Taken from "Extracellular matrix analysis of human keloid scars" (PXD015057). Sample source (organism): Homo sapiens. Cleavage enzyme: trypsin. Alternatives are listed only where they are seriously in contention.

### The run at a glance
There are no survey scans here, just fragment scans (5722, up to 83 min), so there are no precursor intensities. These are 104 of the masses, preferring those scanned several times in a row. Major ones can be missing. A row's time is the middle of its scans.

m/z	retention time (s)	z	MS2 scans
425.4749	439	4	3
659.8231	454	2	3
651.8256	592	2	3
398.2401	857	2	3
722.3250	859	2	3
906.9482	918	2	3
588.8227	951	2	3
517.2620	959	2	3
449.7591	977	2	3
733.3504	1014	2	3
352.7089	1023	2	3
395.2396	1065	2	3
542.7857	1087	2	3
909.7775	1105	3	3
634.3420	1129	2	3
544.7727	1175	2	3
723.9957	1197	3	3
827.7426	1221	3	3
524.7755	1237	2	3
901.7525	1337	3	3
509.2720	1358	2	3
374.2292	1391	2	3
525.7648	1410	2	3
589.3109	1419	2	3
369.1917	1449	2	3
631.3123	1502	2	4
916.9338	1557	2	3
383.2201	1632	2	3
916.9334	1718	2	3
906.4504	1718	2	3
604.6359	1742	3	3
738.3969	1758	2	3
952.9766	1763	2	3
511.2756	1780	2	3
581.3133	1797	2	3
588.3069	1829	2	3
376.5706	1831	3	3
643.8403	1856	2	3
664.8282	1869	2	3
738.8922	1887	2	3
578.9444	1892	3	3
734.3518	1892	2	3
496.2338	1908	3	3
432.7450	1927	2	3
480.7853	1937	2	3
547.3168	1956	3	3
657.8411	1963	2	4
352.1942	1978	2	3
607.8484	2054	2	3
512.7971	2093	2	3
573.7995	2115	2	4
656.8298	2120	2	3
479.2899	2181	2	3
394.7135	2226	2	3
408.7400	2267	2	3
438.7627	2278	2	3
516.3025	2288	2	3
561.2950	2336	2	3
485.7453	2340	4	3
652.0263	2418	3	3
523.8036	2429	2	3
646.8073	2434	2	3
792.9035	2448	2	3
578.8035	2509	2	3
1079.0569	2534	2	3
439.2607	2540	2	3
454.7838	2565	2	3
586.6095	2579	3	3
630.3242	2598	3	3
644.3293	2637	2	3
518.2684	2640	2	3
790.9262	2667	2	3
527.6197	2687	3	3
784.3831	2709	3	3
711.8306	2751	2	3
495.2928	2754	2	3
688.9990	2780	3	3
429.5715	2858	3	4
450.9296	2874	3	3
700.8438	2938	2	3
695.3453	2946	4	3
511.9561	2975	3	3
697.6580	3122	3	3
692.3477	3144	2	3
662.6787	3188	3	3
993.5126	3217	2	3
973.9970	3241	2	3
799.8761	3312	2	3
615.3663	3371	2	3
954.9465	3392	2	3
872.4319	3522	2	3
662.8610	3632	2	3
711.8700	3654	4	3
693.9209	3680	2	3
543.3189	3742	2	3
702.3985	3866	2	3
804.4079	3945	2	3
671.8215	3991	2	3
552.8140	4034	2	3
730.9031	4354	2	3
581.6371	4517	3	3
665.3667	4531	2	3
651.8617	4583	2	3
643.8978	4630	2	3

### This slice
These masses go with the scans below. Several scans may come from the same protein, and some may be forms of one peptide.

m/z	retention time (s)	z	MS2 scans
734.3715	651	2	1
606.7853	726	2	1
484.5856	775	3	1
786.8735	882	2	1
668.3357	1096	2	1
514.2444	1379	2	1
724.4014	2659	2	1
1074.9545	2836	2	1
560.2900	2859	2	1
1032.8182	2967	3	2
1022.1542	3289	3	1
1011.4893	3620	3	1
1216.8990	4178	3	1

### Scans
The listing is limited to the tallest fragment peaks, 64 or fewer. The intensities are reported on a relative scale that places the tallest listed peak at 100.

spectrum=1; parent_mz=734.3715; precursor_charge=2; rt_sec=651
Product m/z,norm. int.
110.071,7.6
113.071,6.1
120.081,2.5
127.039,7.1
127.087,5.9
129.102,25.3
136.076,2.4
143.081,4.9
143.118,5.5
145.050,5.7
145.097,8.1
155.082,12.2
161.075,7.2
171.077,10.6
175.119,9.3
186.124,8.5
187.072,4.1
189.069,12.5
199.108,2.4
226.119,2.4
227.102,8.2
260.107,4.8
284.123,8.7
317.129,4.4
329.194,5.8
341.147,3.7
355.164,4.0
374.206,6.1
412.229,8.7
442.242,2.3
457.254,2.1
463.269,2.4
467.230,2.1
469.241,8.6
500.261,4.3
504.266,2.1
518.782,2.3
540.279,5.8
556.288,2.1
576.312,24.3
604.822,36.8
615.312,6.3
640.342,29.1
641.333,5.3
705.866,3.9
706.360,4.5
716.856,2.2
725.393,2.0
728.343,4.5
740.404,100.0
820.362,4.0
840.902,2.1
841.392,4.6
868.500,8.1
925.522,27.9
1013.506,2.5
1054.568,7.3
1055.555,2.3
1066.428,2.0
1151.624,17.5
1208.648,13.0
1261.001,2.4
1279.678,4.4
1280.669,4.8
Best match: GMAGPEGKP(ox)GLQGPR
How sure: 90%
Runners-up: none in contention
From: Collagen alpha-1(VII) chain (COL7A1, Q02388)
Ions assigned:
| m/z | ion |
|---|---|
| 127.087 | int(GP-CO) |
| 143.081 | int(P(ox)G-CO) |
| 155.082 | int(GP) |
| 161.075 | a2 |
| 171.077 | int(P(ox)G) |
| 175.119 | y1 |
| 186.124 | int(GK) |
| 187.072 | int(EG) |
| 189.069 | b2 |
| 199.108 | int(PE-CO) |
| 226.119 | int(AGP) |
| 227.102 | int(PE) |
| 260.107 | b3 |
| 284.123 | int(GPE) |
| 317.129 | b4 |
| 329.194 | y3 |
| 341.147 | int(GPEG) |
| 355.164 | int(AGPE) |
| 457.254 | y4 |
| 463.269 | y9^2 |
| 469.241 | int(P(ox)GLQG) |
| 518.782 | y10-H2O^2 |
| 576.312 | y11^2 |
| 604.822 | y12^2 |
| 640.342 | y13^2 |
| 705.866 | y14^2 |
| 728.343 | b8 |
| 740.404 | y7 |
| 841.392 | b9 |
| 868.500 | y8 |
| 925.522 | y9 |
| 1054.568 | y10 |
| 1151.624 | y11 |
| 1208.648 | y12 |
| 1279.678 | y13 |

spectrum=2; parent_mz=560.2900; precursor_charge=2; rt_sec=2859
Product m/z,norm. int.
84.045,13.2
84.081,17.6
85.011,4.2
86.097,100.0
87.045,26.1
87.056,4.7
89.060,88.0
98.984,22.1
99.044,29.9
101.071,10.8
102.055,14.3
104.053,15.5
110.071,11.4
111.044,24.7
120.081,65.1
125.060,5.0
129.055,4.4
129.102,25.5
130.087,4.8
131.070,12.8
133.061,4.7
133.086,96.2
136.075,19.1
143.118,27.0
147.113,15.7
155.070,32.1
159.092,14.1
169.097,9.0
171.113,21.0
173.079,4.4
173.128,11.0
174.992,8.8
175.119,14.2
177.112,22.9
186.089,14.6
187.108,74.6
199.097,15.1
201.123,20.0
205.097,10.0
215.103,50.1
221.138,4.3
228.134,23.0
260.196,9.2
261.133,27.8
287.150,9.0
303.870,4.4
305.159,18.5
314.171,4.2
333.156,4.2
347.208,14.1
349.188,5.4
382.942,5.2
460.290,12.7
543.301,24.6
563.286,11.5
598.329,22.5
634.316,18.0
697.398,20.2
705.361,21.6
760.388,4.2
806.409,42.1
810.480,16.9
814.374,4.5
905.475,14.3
Best match: DVVTAAGDMLK
How sure: 99%
Runners-up: none in contention
From: Prosaposin (PSAP, P07602)
Ions assigned:
| m/z | ion |
|---|---|
| 84.081 | K-NH3 immonium |
| 86.097 | L/I immonium |
| 104.053 | M immonium |
| 129.102 | y1-H2O |
| 130.087 | y1-NH3 |
| 147.113 | y1 |
| 187.108 | a2 |
| 215.103 | b2 |
| 260.196 | y2 |
| 314.171 | b3 |
| 563.286 | y5 |
| 705.361 | y7 |
| 806.409 | y8 |
| 905.475 | y9 |

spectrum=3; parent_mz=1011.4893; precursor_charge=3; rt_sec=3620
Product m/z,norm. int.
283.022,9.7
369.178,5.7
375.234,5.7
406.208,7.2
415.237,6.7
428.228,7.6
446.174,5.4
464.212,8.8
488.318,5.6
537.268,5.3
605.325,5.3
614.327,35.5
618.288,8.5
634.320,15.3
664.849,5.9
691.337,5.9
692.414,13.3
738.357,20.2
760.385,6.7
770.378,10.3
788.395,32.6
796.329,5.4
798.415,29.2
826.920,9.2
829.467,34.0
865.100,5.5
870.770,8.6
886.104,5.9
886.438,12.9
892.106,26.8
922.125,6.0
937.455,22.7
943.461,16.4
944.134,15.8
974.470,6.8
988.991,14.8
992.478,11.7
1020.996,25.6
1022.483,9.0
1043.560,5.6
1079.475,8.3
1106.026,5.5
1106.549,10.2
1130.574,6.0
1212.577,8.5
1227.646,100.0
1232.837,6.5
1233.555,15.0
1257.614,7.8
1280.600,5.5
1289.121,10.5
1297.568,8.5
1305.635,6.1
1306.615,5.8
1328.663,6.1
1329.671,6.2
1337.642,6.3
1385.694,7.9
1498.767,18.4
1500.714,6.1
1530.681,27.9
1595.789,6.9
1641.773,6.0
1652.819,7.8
Best match: GFPGPPGPDGLP(ox)GSMGPP(ox)GTPSVDHGFLVTR
How sure: 70%
Runners-up: none in contention
From: Collagen alpha-1(IV) chain (COL4A1, P02462), if the peptide is right
Ions assigned:
| m/z | ion |
|---|---|
| 369.178 | int(PP(ox)GT) |
| 375.234 | y3 |
| 406.208 | int(PGPPG) |
| 415.237 | y7^2 |
| 464.212 | int(PPGPD) |
| 488.318 | y4 |
| 537.268 | int(PGPDGL) |
| 605.325 | y11-H2O^2 |
| 614.327 | y11^2 |
| 664.849 | y12^2 |
| 692.414 | y6 |
| 798.415 | y15^2 |
| 826.920 | y16^2 |
| 829.467 | y7 |
| 943.461 | y29^3 |
| 974.470 | b11-H2O |
| 992.478 | b11 |
| 1020.996 | y20^2 |
| 1043.560 | y9 |
| 1106.026 | y22^2 |
| 1130.574 | y10 |
| 1227.646 | y11 |
| 1280.600 | y26-NH3^2 |
| 1289.121 | y26^2 |
| 1328.663 | y27-H2O^2 |
| 1337.642 | y27^2 |
| 1385.694 | y13 |
| 1498.767 | y14 |
| 1595.789 | y15 |
| 1652.819 | y16 |

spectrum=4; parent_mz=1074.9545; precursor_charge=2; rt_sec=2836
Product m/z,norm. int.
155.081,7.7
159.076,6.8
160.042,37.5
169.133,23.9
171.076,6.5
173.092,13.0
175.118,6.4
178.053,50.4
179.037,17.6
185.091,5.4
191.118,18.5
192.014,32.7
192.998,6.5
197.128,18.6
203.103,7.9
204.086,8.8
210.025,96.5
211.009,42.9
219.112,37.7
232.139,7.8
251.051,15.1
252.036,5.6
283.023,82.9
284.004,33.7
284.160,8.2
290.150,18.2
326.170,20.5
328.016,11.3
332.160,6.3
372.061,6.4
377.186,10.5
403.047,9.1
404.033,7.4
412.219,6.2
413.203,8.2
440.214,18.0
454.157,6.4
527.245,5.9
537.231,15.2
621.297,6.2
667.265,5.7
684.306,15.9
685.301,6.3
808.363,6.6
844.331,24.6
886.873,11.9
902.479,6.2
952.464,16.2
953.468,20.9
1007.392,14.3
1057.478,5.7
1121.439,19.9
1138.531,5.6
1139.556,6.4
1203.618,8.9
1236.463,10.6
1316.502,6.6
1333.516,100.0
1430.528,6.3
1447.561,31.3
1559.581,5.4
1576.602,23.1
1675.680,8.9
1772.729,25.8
Best match: AFASPVENPDNYC(cam)FC(cam)TEK
How sure: 99%
Runners-up: none in contention
From: Platelet glycoprotein 4 (CD36, P16671)
Ions assigned:
| m/z | ion |
|---|---|
| 191.118 | a2 |
| 219.112 | b2 |
| 284.160 | int(SPV) |
| 290.150 | b3 |
| 326.170 | int(PVE) |
| 377.186 | b4 |
| 413.203 | int(SPVE) |
| 440.214 | int(PVEN) |
| 537.231 | y4 |
| 667.265 | y10^2 |
| 684.306 | y5 |
| 844.331 | y6 |
| 886.873 | y14^2 |
| 1007.392 | y7 |
| 1121.439 | y8 |
| 1236.463 | y9 |
| 1316.502 | y10-NH3 |
| 1333.516 | y10 |
| 1430.528 | y11-NH3 |
| 1447.561 | y11 |
| 1559.581 | y12-NH3 |
| 1576.602 | y12 |
| 1675.680 | y13 |
| 1772.729 | b15 |

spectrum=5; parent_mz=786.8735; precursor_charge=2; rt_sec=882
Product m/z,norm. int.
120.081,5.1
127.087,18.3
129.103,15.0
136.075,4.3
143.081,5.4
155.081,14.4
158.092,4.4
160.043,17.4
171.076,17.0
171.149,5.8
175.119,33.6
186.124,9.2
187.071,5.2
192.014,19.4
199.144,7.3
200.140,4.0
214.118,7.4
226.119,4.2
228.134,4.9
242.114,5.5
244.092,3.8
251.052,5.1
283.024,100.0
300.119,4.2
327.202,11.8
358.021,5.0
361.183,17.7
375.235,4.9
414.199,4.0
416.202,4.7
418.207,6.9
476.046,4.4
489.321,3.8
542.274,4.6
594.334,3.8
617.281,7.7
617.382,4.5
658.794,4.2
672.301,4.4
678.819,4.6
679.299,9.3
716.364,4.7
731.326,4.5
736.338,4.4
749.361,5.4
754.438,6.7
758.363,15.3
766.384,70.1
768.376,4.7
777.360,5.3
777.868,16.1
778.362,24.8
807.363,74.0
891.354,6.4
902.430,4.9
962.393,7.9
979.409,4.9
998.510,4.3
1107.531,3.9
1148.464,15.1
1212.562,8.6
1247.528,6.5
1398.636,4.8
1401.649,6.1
Best match: GPP(ox)GLRGDP(ox)GFEGER
How sure: 75%
Runners-up: none in contention
From: Collagen alpha-1(VI) chain (COL6A1, P12109), if the peptide is right
Ions assigned:
| m/z | ion |
|---|---|
| 120.081 | F immonium |
| 127.087 | a2 |
| 143.081 | int(P(ox)G-CO) |
| 155.081 | b2 |
| 158.092 | y1-NH3 |
| 171.076 | int(P(ox)G) |
| 175.119 | y1 |
| 187.071 | int(EG) |
| 361.183 | y3 |
| 594.334 | b6 |
| 749.361 | b8-NH3 |
| 758.363 | y14^2 |
| 766.384 | b8 |
| 777.868 | prec-H2O^2 |
| 778.362 | prec-NH3^2 |
| 807.363 | y7 |
| 962.393 | y9-NH3 |
| 979.409 | y9 |
| 1212.562 | b12 |
| 1398.636 | b14 |
| 1401.649 | y13-NH3 |

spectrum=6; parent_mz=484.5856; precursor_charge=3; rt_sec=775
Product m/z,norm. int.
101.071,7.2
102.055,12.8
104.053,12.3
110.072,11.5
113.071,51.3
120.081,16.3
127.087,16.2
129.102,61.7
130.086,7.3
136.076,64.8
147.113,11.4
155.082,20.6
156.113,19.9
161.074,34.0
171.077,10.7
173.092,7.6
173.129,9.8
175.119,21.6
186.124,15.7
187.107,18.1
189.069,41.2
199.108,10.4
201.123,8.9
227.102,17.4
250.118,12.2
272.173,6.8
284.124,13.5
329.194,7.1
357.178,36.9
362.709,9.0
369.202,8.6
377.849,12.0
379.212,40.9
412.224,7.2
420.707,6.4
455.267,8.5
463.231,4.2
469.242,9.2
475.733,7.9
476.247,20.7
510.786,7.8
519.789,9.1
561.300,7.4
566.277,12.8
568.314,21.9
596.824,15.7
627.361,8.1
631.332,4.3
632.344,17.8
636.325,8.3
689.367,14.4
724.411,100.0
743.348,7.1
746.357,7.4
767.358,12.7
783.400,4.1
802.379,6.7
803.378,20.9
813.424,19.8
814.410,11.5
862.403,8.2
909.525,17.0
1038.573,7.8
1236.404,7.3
Relative to scan 1, this peptide measures about 15.99 Da lighter. Shared peaks include that scan's b2, y1 and y3. Moved by the same mass, divided by the ion's charge: that scan's y7 to 724.411, y9 to 909.525, y9^2 to 455.267, y10 to 1038.573, y11^2 to 568.314.
Best match: GMAGPEGKPGLQGPR
How sure: 99%
Runners-up: none in contention
From: Collagen alpha-1(VII) chain (COL7A1, Q02388)
Ions assigned:
| m/z | ion |
|---|---|
| 101.071 | Q immonium |
| 102.055 | E immonium |
| 104.053 | M immonium |
| 161.074 | a2 |
| 175.119 | y1 |
| 189.069 | b2 |
| 272.173 | y2 |
| 284.124 | int(GPE) |
| 329.194 | y3 |
| 362.709 | y7^2 |
| 455.267 | y9^2 |
| 510.786 | y10-H2O^2 |
| 519.789 | y10^2 |
| 568.314 | y11^2 |
| 596.824 | y12^2 |
| 627.361 | y6 |
| 632.344 | y13^2 |
| 724.411 | y7 |
| 909.525 | y9 |
| 1038.573 | y10 |

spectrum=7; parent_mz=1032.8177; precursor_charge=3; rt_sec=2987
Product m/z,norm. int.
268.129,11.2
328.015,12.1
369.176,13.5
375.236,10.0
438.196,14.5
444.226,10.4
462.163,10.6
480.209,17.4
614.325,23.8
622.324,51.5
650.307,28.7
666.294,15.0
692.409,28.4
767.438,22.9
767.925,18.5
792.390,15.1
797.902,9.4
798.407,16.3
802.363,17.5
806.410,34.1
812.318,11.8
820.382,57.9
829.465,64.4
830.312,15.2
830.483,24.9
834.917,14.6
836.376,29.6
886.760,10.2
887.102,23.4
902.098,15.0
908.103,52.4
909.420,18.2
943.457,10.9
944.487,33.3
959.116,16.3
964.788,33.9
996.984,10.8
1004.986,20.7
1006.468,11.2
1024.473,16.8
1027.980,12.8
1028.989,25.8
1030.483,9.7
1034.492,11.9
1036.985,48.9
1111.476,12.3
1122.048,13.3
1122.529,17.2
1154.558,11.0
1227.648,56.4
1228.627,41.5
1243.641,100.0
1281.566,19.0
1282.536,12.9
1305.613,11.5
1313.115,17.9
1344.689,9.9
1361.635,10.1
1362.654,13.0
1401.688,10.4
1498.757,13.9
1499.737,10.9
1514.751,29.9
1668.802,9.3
Best match: GFP(ox)GPP(ox)GPDGLP(ox)GSM(ox)GPP(ox)GTP(ox)SVDHGFLVTR
How sure: 35%
Runners-up: none in contention
From: Collagen alpha-1(IV) chain (COL4A1, P02462), if the peptide is right
Ions assigned:
| m/z | ion |
|---|---|
| 268.129 | int(P(ox)GP) |
| 369.176 | int(PP(ox)GT) |
| 375.236 | y3 |
| 438.196 | int(P(ox)GPP(ox)G) |
| 462.163 | int(P(ox)GSM(ox)G) |
| 480.209 | int(PP(ox)GPD) |
| 622.324 | y11^2 |
| 692.409 | y6 |
| 797.902 | y15-NH3^2 |
| 798.407 | y15-NH3^2 isotope |
| 806.410 | y15^2 |
| 829.465 | y7 |
| 834.917 | y16^2 |
| 944.487 | y8 |
| 964.788 | y29^3 |
| 1004.986 | y20-CH4SO^2 |
| 1006.468 | b11-H2O |
| 1024.473 | b11 |
| 1027.980 | y20-H2O^2 |
| 1036.985 | y20^2 |
| 1122.048 | y22^2 |
| 1243.641 | y11 |
| 1281.566 | b14 |
| 1313.115 | y26^2 |
| 1344.689 | y12 |
| 1514.751 | y14 |

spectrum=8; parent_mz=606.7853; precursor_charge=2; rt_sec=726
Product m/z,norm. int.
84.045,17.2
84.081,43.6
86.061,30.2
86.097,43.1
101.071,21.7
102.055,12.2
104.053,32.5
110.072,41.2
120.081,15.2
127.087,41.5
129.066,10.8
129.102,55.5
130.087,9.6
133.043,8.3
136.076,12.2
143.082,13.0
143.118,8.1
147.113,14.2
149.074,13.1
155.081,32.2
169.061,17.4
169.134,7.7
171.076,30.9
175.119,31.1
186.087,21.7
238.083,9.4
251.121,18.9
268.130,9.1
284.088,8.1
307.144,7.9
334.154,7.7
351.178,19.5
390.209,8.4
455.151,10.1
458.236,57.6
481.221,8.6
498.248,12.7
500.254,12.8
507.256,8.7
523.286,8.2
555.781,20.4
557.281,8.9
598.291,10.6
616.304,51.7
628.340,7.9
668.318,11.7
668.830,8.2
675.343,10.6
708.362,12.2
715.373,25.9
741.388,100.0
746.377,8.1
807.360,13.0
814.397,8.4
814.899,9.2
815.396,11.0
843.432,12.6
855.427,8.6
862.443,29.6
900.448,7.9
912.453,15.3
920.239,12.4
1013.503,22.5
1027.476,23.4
Best match: GQDGNP(ox)GLPGER
How sure: 90%
Runners-up: none in contention
From: Collagen alpha-1(VII) chain (COL7A1, Q02388)
Ions assigned:
| m/z | ion |
|---|---|
| 84.045 | E-H2O immonium |
| 86.097 | L/I immonium |
| 101.071 | Q immonium |
| 102.055 | E immonium |
| 169.061 | b2-NH3 |
| 175.119 | y1 |
| 186.087 | b2 |
| 284.088 | b3-NH3 |
| 455.151 | b5-NH3 |
| 458.236 | y4 |
| 628.340 | y6 |
| 741.388 | y7 |
| 855.427 | y8 |
| 912.453 | y9 |
| 1027.476 | y10 |

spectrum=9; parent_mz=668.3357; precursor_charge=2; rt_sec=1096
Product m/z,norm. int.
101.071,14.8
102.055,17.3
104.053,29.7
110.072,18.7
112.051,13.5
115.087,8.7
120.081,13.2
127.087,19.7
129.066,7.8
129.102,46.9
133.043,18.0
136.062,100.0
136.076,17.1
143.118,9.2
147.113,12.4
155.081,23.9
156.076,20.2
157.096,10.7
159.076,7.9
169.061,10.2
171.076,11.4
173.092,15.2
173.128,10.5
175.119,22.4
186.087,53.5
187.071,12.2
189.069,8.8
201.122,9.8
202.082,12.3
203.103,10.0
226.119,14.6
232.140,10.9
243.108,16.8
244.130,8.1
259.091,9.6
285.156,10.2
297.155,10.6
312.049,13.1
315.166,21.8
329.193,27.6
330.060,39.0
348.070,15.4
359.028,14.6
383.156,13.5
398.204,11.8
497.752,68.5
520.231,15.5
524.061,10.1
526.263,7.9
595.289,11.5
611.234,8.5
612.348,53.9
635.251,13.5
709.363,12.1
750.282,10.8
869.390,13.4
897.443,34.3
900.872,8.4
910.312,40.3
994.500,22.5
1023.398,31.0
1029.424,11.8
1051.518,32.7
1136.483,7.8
Best match: GQVGPP(ox)GDP(ox)GLPGR
How sure: 70%
Runners-up: none in contention
From: Collagen alpha-1(VII) chain (COL7A1, Q02388), if the peptide is right
Ions assigned:
| m/z | ion |
|---|---|
| 101.071 | Q immonium |
| 169.061 | b2-NH3 |
| 175.119 | y1 |
| 186.087 | b2 |
| 232.140 | y2 |
| 285.156 | b3 |
| 329.193 | y3 |
| 383.156 | int(PP(ox)GD) |
| 497.752 | y10^2 |
| 526.263 | y11^2 |
| 612.348 | y6 |
| 709.363 | y7-H2O |
| 897.443 | y9 |
| 994.500 | y10 |
| 1051.518 | y11 |

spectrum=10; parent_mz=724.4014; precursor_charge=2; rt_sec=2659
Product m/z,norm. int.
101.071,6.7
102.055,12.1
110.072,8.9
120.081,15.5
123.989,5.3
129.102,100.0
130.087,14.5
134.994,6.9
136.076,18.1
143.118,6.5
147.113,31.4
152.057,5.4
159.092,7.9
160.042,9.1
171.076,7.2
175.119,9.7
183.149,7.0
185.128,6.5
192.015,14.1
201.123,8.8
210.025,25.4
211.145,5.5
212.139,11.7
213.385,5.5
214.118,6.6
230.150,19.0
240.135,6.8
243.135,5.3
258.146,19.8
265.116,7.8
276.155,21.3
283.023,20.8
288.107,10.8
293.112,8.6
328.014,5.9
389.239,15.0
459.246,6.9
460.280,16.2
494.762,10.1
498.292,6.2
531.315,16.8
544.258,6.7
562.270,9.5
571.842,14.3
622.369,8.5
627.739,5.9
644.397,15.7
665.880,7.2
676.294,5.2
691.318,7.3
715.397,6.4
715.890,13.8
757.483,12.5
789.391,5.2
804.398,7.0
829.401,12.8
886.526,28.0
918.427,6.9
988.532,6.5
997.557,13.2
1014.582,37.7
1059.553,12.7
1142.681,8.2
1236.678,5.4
Best match: N(deam)STKQEILAALEK at M+2
How sure: 90%
Runners-up: none in contention
From: Prosaposin (PSAP, P07602)
Ions assigned:
| m/z | ion |
|---|---|
| 101.071 | Q immonium |
| 102.055 | E immonium |
| 129.102 | y1-H2O |
| 130.087 | y1-NH3 |
| 147.113 | y1 |
| 258.146 | y2-H2O |
| 276.155 | y2 |
| 389.239 | y3 |
| 460.280 | y4 |
| 531.315 | y5 |
| 571.842 | y10^2 |
| 622.369 | y11^2 |
| 644.397 | y6 |
| 665.880 | y12^2 |
| 757.483 | y7 |
| 886.526 | y8 |
| 997.557 | y9-NH3 |
| 1014.582 | y9 |
| 1142.681 | y10 |

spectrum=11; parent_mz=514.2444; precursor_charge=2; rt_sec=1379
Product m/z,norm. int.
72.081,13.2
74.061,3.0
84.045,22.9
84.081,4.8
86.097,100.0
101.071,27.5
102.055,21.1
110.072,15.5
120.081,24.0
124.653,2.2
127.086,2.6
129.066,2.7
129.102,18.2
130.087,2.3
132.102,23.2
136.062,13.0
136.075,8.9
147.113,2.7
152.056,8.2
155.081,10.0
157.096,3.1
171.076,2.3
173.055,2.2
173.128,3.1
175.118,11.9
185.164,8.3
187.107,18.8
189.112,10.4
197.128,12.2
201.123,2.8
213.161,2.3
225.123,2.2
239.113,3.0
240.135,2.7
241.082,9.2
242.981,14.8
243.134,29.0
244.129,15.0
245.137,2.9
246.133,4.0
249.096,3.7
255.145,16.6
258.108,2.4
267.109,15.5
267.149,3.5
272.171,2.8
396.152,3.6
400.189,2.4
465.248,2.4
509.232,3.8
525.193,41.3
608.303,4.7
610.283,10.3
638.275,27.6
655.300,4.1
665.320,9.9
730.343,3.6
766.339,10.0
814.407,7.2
Best match: EHEEIQSR
How sure: 95%
Runners-up: none in contention
From: Protein SIX6OS1 (SIX6OS1, Q8N1H7)
Ions assigned:
| m/z | ion |
|---|---|
| 84.045 | E-H2O immonium |
| 86.097 | L/I immonium |
| 101.071 | Q immonium |
| 102.055 | a1 |
| 110.072 | H immonium |
| 175.118 | y1 |
| 239.113 | a2 |
| 249.096 | b2-H2O |
| 267.109 | b2 |
| 396.152 | b3 |
| 509.232 | int(HEEI) |
| 525.193 | b4 |
| 610.283 | a5 |
| 638.275 | b5 |
| 766.339 | b6 |

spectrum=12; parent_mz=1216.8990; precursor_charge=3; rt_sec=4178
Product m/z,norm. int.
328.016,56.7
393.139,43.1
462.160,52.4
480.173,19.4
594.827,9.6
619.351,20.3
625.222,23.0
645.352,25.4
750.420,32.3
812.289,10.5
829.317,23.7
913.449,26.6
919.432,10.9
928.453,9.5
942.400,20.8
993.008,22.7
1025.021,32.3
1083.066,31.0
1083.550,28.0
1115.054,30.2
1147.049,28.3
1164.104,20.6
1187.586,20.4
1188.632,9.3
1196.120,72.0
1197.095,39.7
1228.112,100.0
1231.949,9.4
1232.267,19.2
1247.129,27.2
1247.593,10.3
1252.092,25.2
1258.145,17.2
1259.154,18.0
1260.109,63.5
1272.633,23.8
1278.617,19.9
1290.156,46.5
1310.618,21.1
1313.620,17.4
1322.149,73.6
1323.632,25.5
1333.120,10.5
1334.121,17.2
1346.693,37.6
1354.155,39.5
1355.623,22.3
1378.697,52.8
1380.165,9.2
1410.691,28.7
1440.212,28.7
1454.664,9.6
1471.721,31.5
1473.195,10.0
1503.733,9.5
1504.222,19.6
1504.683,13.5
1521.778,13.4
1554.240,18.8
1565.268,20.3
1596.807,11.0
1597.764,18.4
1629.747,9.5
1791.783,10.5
Best match: NDYSYWLSTPEPM(ox)PM(ox)SM(ox)APITGENIRPFISR
How sure: 5%
Runners-up: NDYSYWLSTPEP(ox)MPM(ox)SM(ox)APITGENIRPFISR, 5%; NDYSYWLSTPEPM(ox)P(ox)MSM(ox)APITGENIRPFISR, 5%; NDYSYWLSTPEP(ox)MP(ox)MSM(ox)APITGENIRPFISR, 5%
Too few site-determining ions to place the modification firmly.
From: Collagen alpha-1(IV) chain (COL4A1, P02462), if the peptide is right
Ions assigned (top candidate):
| m/z | ion |
|---|---|
| 393.139 | b3 |
| 462.160 | b4-H2O |
| 480.173 | b4 |
| 594.827 | y10^2 |
| 619.351 | y5 |
| 625.222 | b5-H2O |
| 645.352 | y11^2 |
| 750.420 | y13^2 |
| 812.289 | b6-NH3 |
| 829.317 | b6 |
| 942.400 | b7 |
| 1025.021 | y18^2 |
| 1147.049 | y20^2 |
| 1228.112 | y22-CH4SO^2 |
| 1260.109 | y22^2 |
| 1310.618 | y23^2 |
| 1322.149 | y24-CH4SO^2 |
| 1354.155 | y24^2 |
| 1378.697 | y25-CH4SO^2 |
| 1410.691 | y25^2 |
| 1503.733 | y26^2 |

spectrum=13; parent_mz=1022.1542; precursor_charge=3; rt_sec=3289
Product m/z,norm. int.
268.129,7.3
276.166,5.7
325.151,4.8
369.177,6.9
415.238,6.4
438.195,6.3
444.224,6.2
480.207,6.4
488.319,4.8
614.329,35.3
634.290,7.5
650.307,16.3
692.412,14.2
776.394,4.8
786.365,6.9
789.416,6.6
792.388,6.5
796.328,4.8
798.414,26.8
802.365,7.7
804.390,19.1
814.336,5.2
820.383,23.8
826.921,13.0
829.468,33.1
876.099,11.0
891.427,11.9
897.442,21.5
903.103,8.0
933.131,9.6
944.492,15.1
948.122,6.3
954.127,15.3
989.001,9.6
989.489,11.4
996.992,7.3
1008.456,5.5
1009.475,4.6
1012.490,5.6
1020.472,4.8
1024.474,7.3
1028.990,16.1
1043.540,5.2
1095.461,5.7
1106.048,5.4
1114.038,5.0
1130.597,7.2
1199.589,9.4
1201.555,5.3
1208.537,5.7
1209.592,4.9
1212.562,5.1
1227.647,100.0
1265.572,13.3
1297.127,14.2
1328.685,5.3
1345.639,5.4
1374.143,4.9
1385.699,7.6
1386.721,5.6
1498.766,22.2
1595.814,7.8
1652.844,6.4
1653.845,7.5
Best match: GFP(ox)GPP(ox)GPDGLP(ox)GSMGPP(ox)GTPSVDHGFLVTR
How sure: 60%
Runners-up: GFP(ox)GPPGPDGLP(ox)GSM(ox)GPP(ox)GTPSVDHGFLVTR, 10%
Too few site-determining ions to place the modification firmly.
From: Collagen alpha-1(IV) chain (COL4A1, P02462), if the peptide is right
Ions assigned (top candidate):
| m/z | ion |
|---|---|
| 268.129 | int(P(ox)GP) |
| 276.166 | y2 |
| 325.151 | int(GPP(ox)G) |
| 369.177 | int(PP(ox)GT) |
| 415.238 | y7^2 |
| 438.195 | int(P(ox)GPP(ox)G) |
| 480.207 | int(PP(ox)GPD) |
| 488.319 | y4 |
| 614.329 | y11^2 |
| 692.412 | y6 |
| 789.416 | y15-H2O^2 |
| 798.414 | y15^2 |
| 826.921 | y16^2 |
| 829.468 | y7 |
| 944.492 | y8 |
| 954.127 | y29^3 |
| 1012.490 | y20-NH3^2 |
| 1024.474 | b11 |
| 1106.048 | y22^2 |
| 1130.597 | y10 |
| 1227.647 | y11 |
| 1297.127 | y26^2 |
| 1328.685 | y12 |
| 1498.766 | y14 |
| 1595.814 | y15 |
| 1652.844 | y16 |
| 1653.845 | y16 isotope |

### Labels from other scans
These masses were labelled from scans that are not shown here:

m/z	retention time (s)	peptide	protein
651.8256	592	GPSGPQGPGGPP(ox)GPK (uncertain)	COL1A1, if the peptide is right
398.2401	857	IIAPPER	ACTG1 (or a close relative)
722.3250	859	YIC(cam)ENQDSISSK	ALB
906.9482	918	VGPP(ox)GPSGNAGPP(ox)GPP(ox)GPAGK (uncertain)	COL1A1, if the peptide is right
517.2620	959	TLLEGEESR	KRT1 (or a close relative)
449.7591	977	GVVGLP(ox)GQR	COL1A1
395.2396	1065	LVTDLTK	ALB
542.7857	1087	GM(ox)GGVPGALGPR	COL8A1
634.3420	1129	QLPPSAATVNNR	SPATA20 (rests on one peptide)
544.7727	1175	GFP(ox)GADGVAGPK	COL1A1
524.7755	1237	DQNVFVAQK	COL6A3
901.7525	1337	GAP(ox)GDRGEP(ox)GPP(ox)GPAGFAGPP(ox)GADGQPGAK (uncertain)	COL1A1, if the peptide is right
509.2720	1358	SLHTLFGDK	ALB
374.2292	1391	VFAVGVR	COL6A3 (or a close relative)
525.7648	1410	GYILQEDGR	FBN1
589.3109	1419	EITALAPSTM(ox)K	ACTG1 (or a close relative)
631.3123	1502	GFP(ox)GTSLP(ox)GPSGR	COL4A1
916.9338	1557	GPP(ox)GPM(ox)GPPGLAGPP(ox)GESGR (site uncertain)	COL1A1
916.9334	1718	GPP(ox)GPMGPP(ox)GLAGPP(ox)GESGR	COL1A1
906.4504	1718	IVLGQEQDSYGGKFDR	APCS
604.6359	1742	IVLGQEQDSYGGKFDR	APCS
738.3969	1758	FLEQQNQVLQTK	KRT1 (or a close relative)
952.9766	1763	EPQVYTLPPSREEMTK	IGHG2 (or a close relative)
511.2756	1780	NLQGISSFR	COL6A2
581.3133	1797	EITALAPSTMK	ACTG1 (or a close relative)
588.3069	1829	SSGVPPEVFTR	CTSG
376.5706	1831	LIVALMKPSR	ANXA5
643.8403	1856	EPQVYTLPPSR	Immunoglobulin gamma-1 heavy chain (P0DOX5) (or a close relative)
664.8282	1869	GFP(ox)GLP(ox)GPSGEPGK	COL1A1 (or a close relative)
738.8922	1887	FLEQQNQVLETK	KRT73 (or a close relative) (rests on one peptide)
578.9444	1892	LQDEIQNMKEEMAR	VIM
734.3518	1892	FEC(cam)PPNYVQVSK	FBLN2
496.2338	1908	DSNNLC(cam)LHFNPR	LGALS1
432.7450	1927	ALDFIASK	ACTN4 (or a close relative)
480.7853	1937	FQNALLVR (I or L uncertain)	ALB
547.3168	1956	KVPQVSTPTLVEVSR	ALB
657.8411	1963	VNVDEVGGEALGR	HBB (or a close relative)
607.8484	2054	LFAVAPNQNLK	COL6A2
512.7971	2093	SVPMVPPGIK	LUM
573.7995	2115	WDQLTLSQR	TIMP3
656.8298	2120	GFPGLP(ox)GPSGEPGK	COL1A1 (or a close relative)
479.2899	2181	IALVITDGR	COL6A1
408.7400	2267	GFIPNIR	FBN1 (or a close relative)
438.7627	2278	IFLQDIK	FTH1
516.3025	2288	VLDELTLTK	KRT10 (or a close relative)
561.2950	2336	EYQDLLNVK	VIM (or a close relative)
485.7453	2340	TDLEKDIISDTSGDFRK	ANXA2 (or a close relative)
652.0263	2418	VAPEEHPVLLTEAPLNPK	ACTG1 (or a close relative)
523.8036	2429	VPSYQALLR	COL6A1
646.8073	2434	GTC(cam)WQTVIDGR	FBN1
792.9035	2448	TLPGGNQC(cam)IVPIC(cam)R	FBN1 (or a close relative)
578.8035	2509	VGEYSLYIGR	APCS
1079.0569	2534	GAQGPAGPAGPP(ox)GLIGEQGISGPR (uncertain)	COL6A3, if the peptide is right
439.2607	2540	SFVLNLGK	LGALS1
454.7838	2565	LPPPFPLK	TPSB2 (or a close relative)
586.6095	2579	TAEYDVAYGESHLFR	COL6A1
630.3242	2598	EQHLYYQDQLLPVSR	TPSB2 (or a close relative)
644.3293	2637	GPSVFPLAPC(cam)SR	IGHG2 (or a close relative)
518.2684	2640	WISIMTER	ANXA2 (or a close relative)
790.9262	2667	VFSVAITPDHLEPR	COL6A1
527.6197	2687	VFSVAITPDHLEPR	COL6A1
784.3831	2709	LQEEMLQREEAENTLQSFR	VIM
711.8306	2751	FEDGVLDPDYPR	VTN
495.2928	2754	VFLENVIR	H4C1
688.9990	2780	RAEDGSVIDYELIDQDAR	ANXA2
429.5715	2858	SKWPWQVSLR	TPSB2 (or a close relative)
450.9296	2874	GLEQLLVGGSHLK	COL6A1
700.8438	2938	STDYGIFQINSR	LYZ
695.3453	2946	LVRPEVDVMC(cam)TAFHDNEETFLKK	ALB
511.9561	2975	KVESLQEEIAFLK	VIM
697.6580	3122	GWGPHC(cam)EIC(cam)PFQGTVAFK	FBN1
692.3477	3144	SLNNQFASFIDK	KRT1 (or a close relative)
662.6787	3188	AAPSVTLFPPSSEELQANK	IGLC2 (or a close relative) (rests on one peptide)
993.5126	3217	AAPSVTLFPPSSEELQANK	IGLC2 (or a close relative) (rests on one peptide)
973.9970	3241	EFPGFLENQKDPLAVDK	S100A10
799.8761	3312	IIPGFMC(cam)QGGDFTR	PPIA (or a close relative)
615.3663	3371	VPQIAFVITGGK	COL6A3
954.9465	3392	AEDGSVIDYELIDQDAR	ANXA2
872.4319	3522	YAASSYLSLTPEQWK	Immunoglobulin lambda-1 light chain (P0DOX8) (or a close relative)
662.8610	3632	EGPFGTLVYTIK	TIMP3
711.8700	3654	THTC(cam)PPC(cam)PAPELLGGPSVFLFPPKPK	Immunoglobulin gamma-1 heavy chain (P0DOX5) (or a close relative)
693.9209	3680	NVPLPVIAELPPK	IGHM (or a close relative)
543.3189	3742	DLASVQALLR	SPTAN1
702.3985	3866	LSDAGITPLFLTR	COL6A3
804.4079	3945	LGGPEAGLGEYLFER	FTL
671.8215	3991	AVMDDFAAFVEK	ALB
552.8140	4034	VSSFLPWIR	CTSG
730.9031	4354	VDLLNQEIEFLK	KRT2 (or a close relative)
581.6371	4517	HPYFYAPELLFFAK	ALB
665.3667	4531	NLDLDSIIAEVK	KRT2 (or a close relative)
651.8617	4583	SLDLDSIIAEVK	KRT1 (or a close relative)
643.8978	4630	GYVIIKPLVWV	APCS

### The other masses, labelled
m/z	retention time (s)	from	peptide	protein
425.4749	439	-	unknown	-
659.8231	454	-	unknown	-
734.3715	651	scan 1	GMAGPEGKP(ox)GLQGPR	COL7A1
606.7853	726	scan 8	GQDGNP(ox)GLPGER	COL7A1
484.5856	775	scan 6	GMAGPEGKPGLQGPR	COL7A1
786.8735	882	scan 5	GPP(ox)GLRGDP(ox)GFEGER (uncertain)	COL6A1, if the peptide is right
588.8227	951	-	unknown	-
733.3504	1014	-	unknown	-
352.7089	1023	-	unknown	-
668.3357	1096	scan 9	GQVGPP(ox)GDP(ox)GLPGR (uncertain)	COL7A1, if the peptide is right
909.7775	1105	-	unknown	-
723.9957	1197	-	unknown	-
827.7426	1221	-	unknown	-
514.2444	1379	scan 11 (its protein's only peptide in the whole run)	EHEEIQSR	SIX6OS1 (rests on one peptide)
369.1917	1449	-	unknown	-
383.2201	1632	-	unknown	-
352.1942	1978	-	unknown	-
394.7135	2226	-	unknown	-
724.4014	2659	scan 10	N(deam)STKQEILAALEK at M+2	PSAP
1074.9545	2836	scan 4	AFASPVENPDNYC(cam)FC(cam)TEK	CD36
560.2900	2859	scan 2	DVVTAAGDMLK	PSAP
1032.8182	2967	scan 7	GFP(ox)GPP(ox)GPDGLP(ox)GSM(ox)GPP(ox)GTP(ox)SVDHGFLVTR (only a guess)	COL4A1, if the peptide is right
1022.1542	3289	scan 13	GFP(ox)GPP(ox)GPDGLP(ox)GSMGPP(ox)GTPSVDHGFLVTR (uncertain)	COL4A1, if the peptide is right
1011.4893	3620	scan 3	GFPGPPGPDGLP(ox)GSMGPP(ox)GTPSVDHGFLVTR (uncertain)	COL4A1, if the peptide is right
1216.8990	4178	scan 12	NDYSYWLSTPEPM(ox)PM(ox)SM(ox)APITGENIRPFISR (only a guess)	COL4A1, if the peptide is right

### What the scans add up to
- Scans 1, 6 and 8: 2 peptides of Collagen alpha-1(VII) chain (COL7A1, Q02388). These scans cover residues 2147-2173 of its 2944 residues. Scan 9 may belong here too.
- Scans 2 and 10: 2 peptides of Prosaposin (PSAP, P07602). These scans cover residues 68-78 and 426-438 of its 524 residues.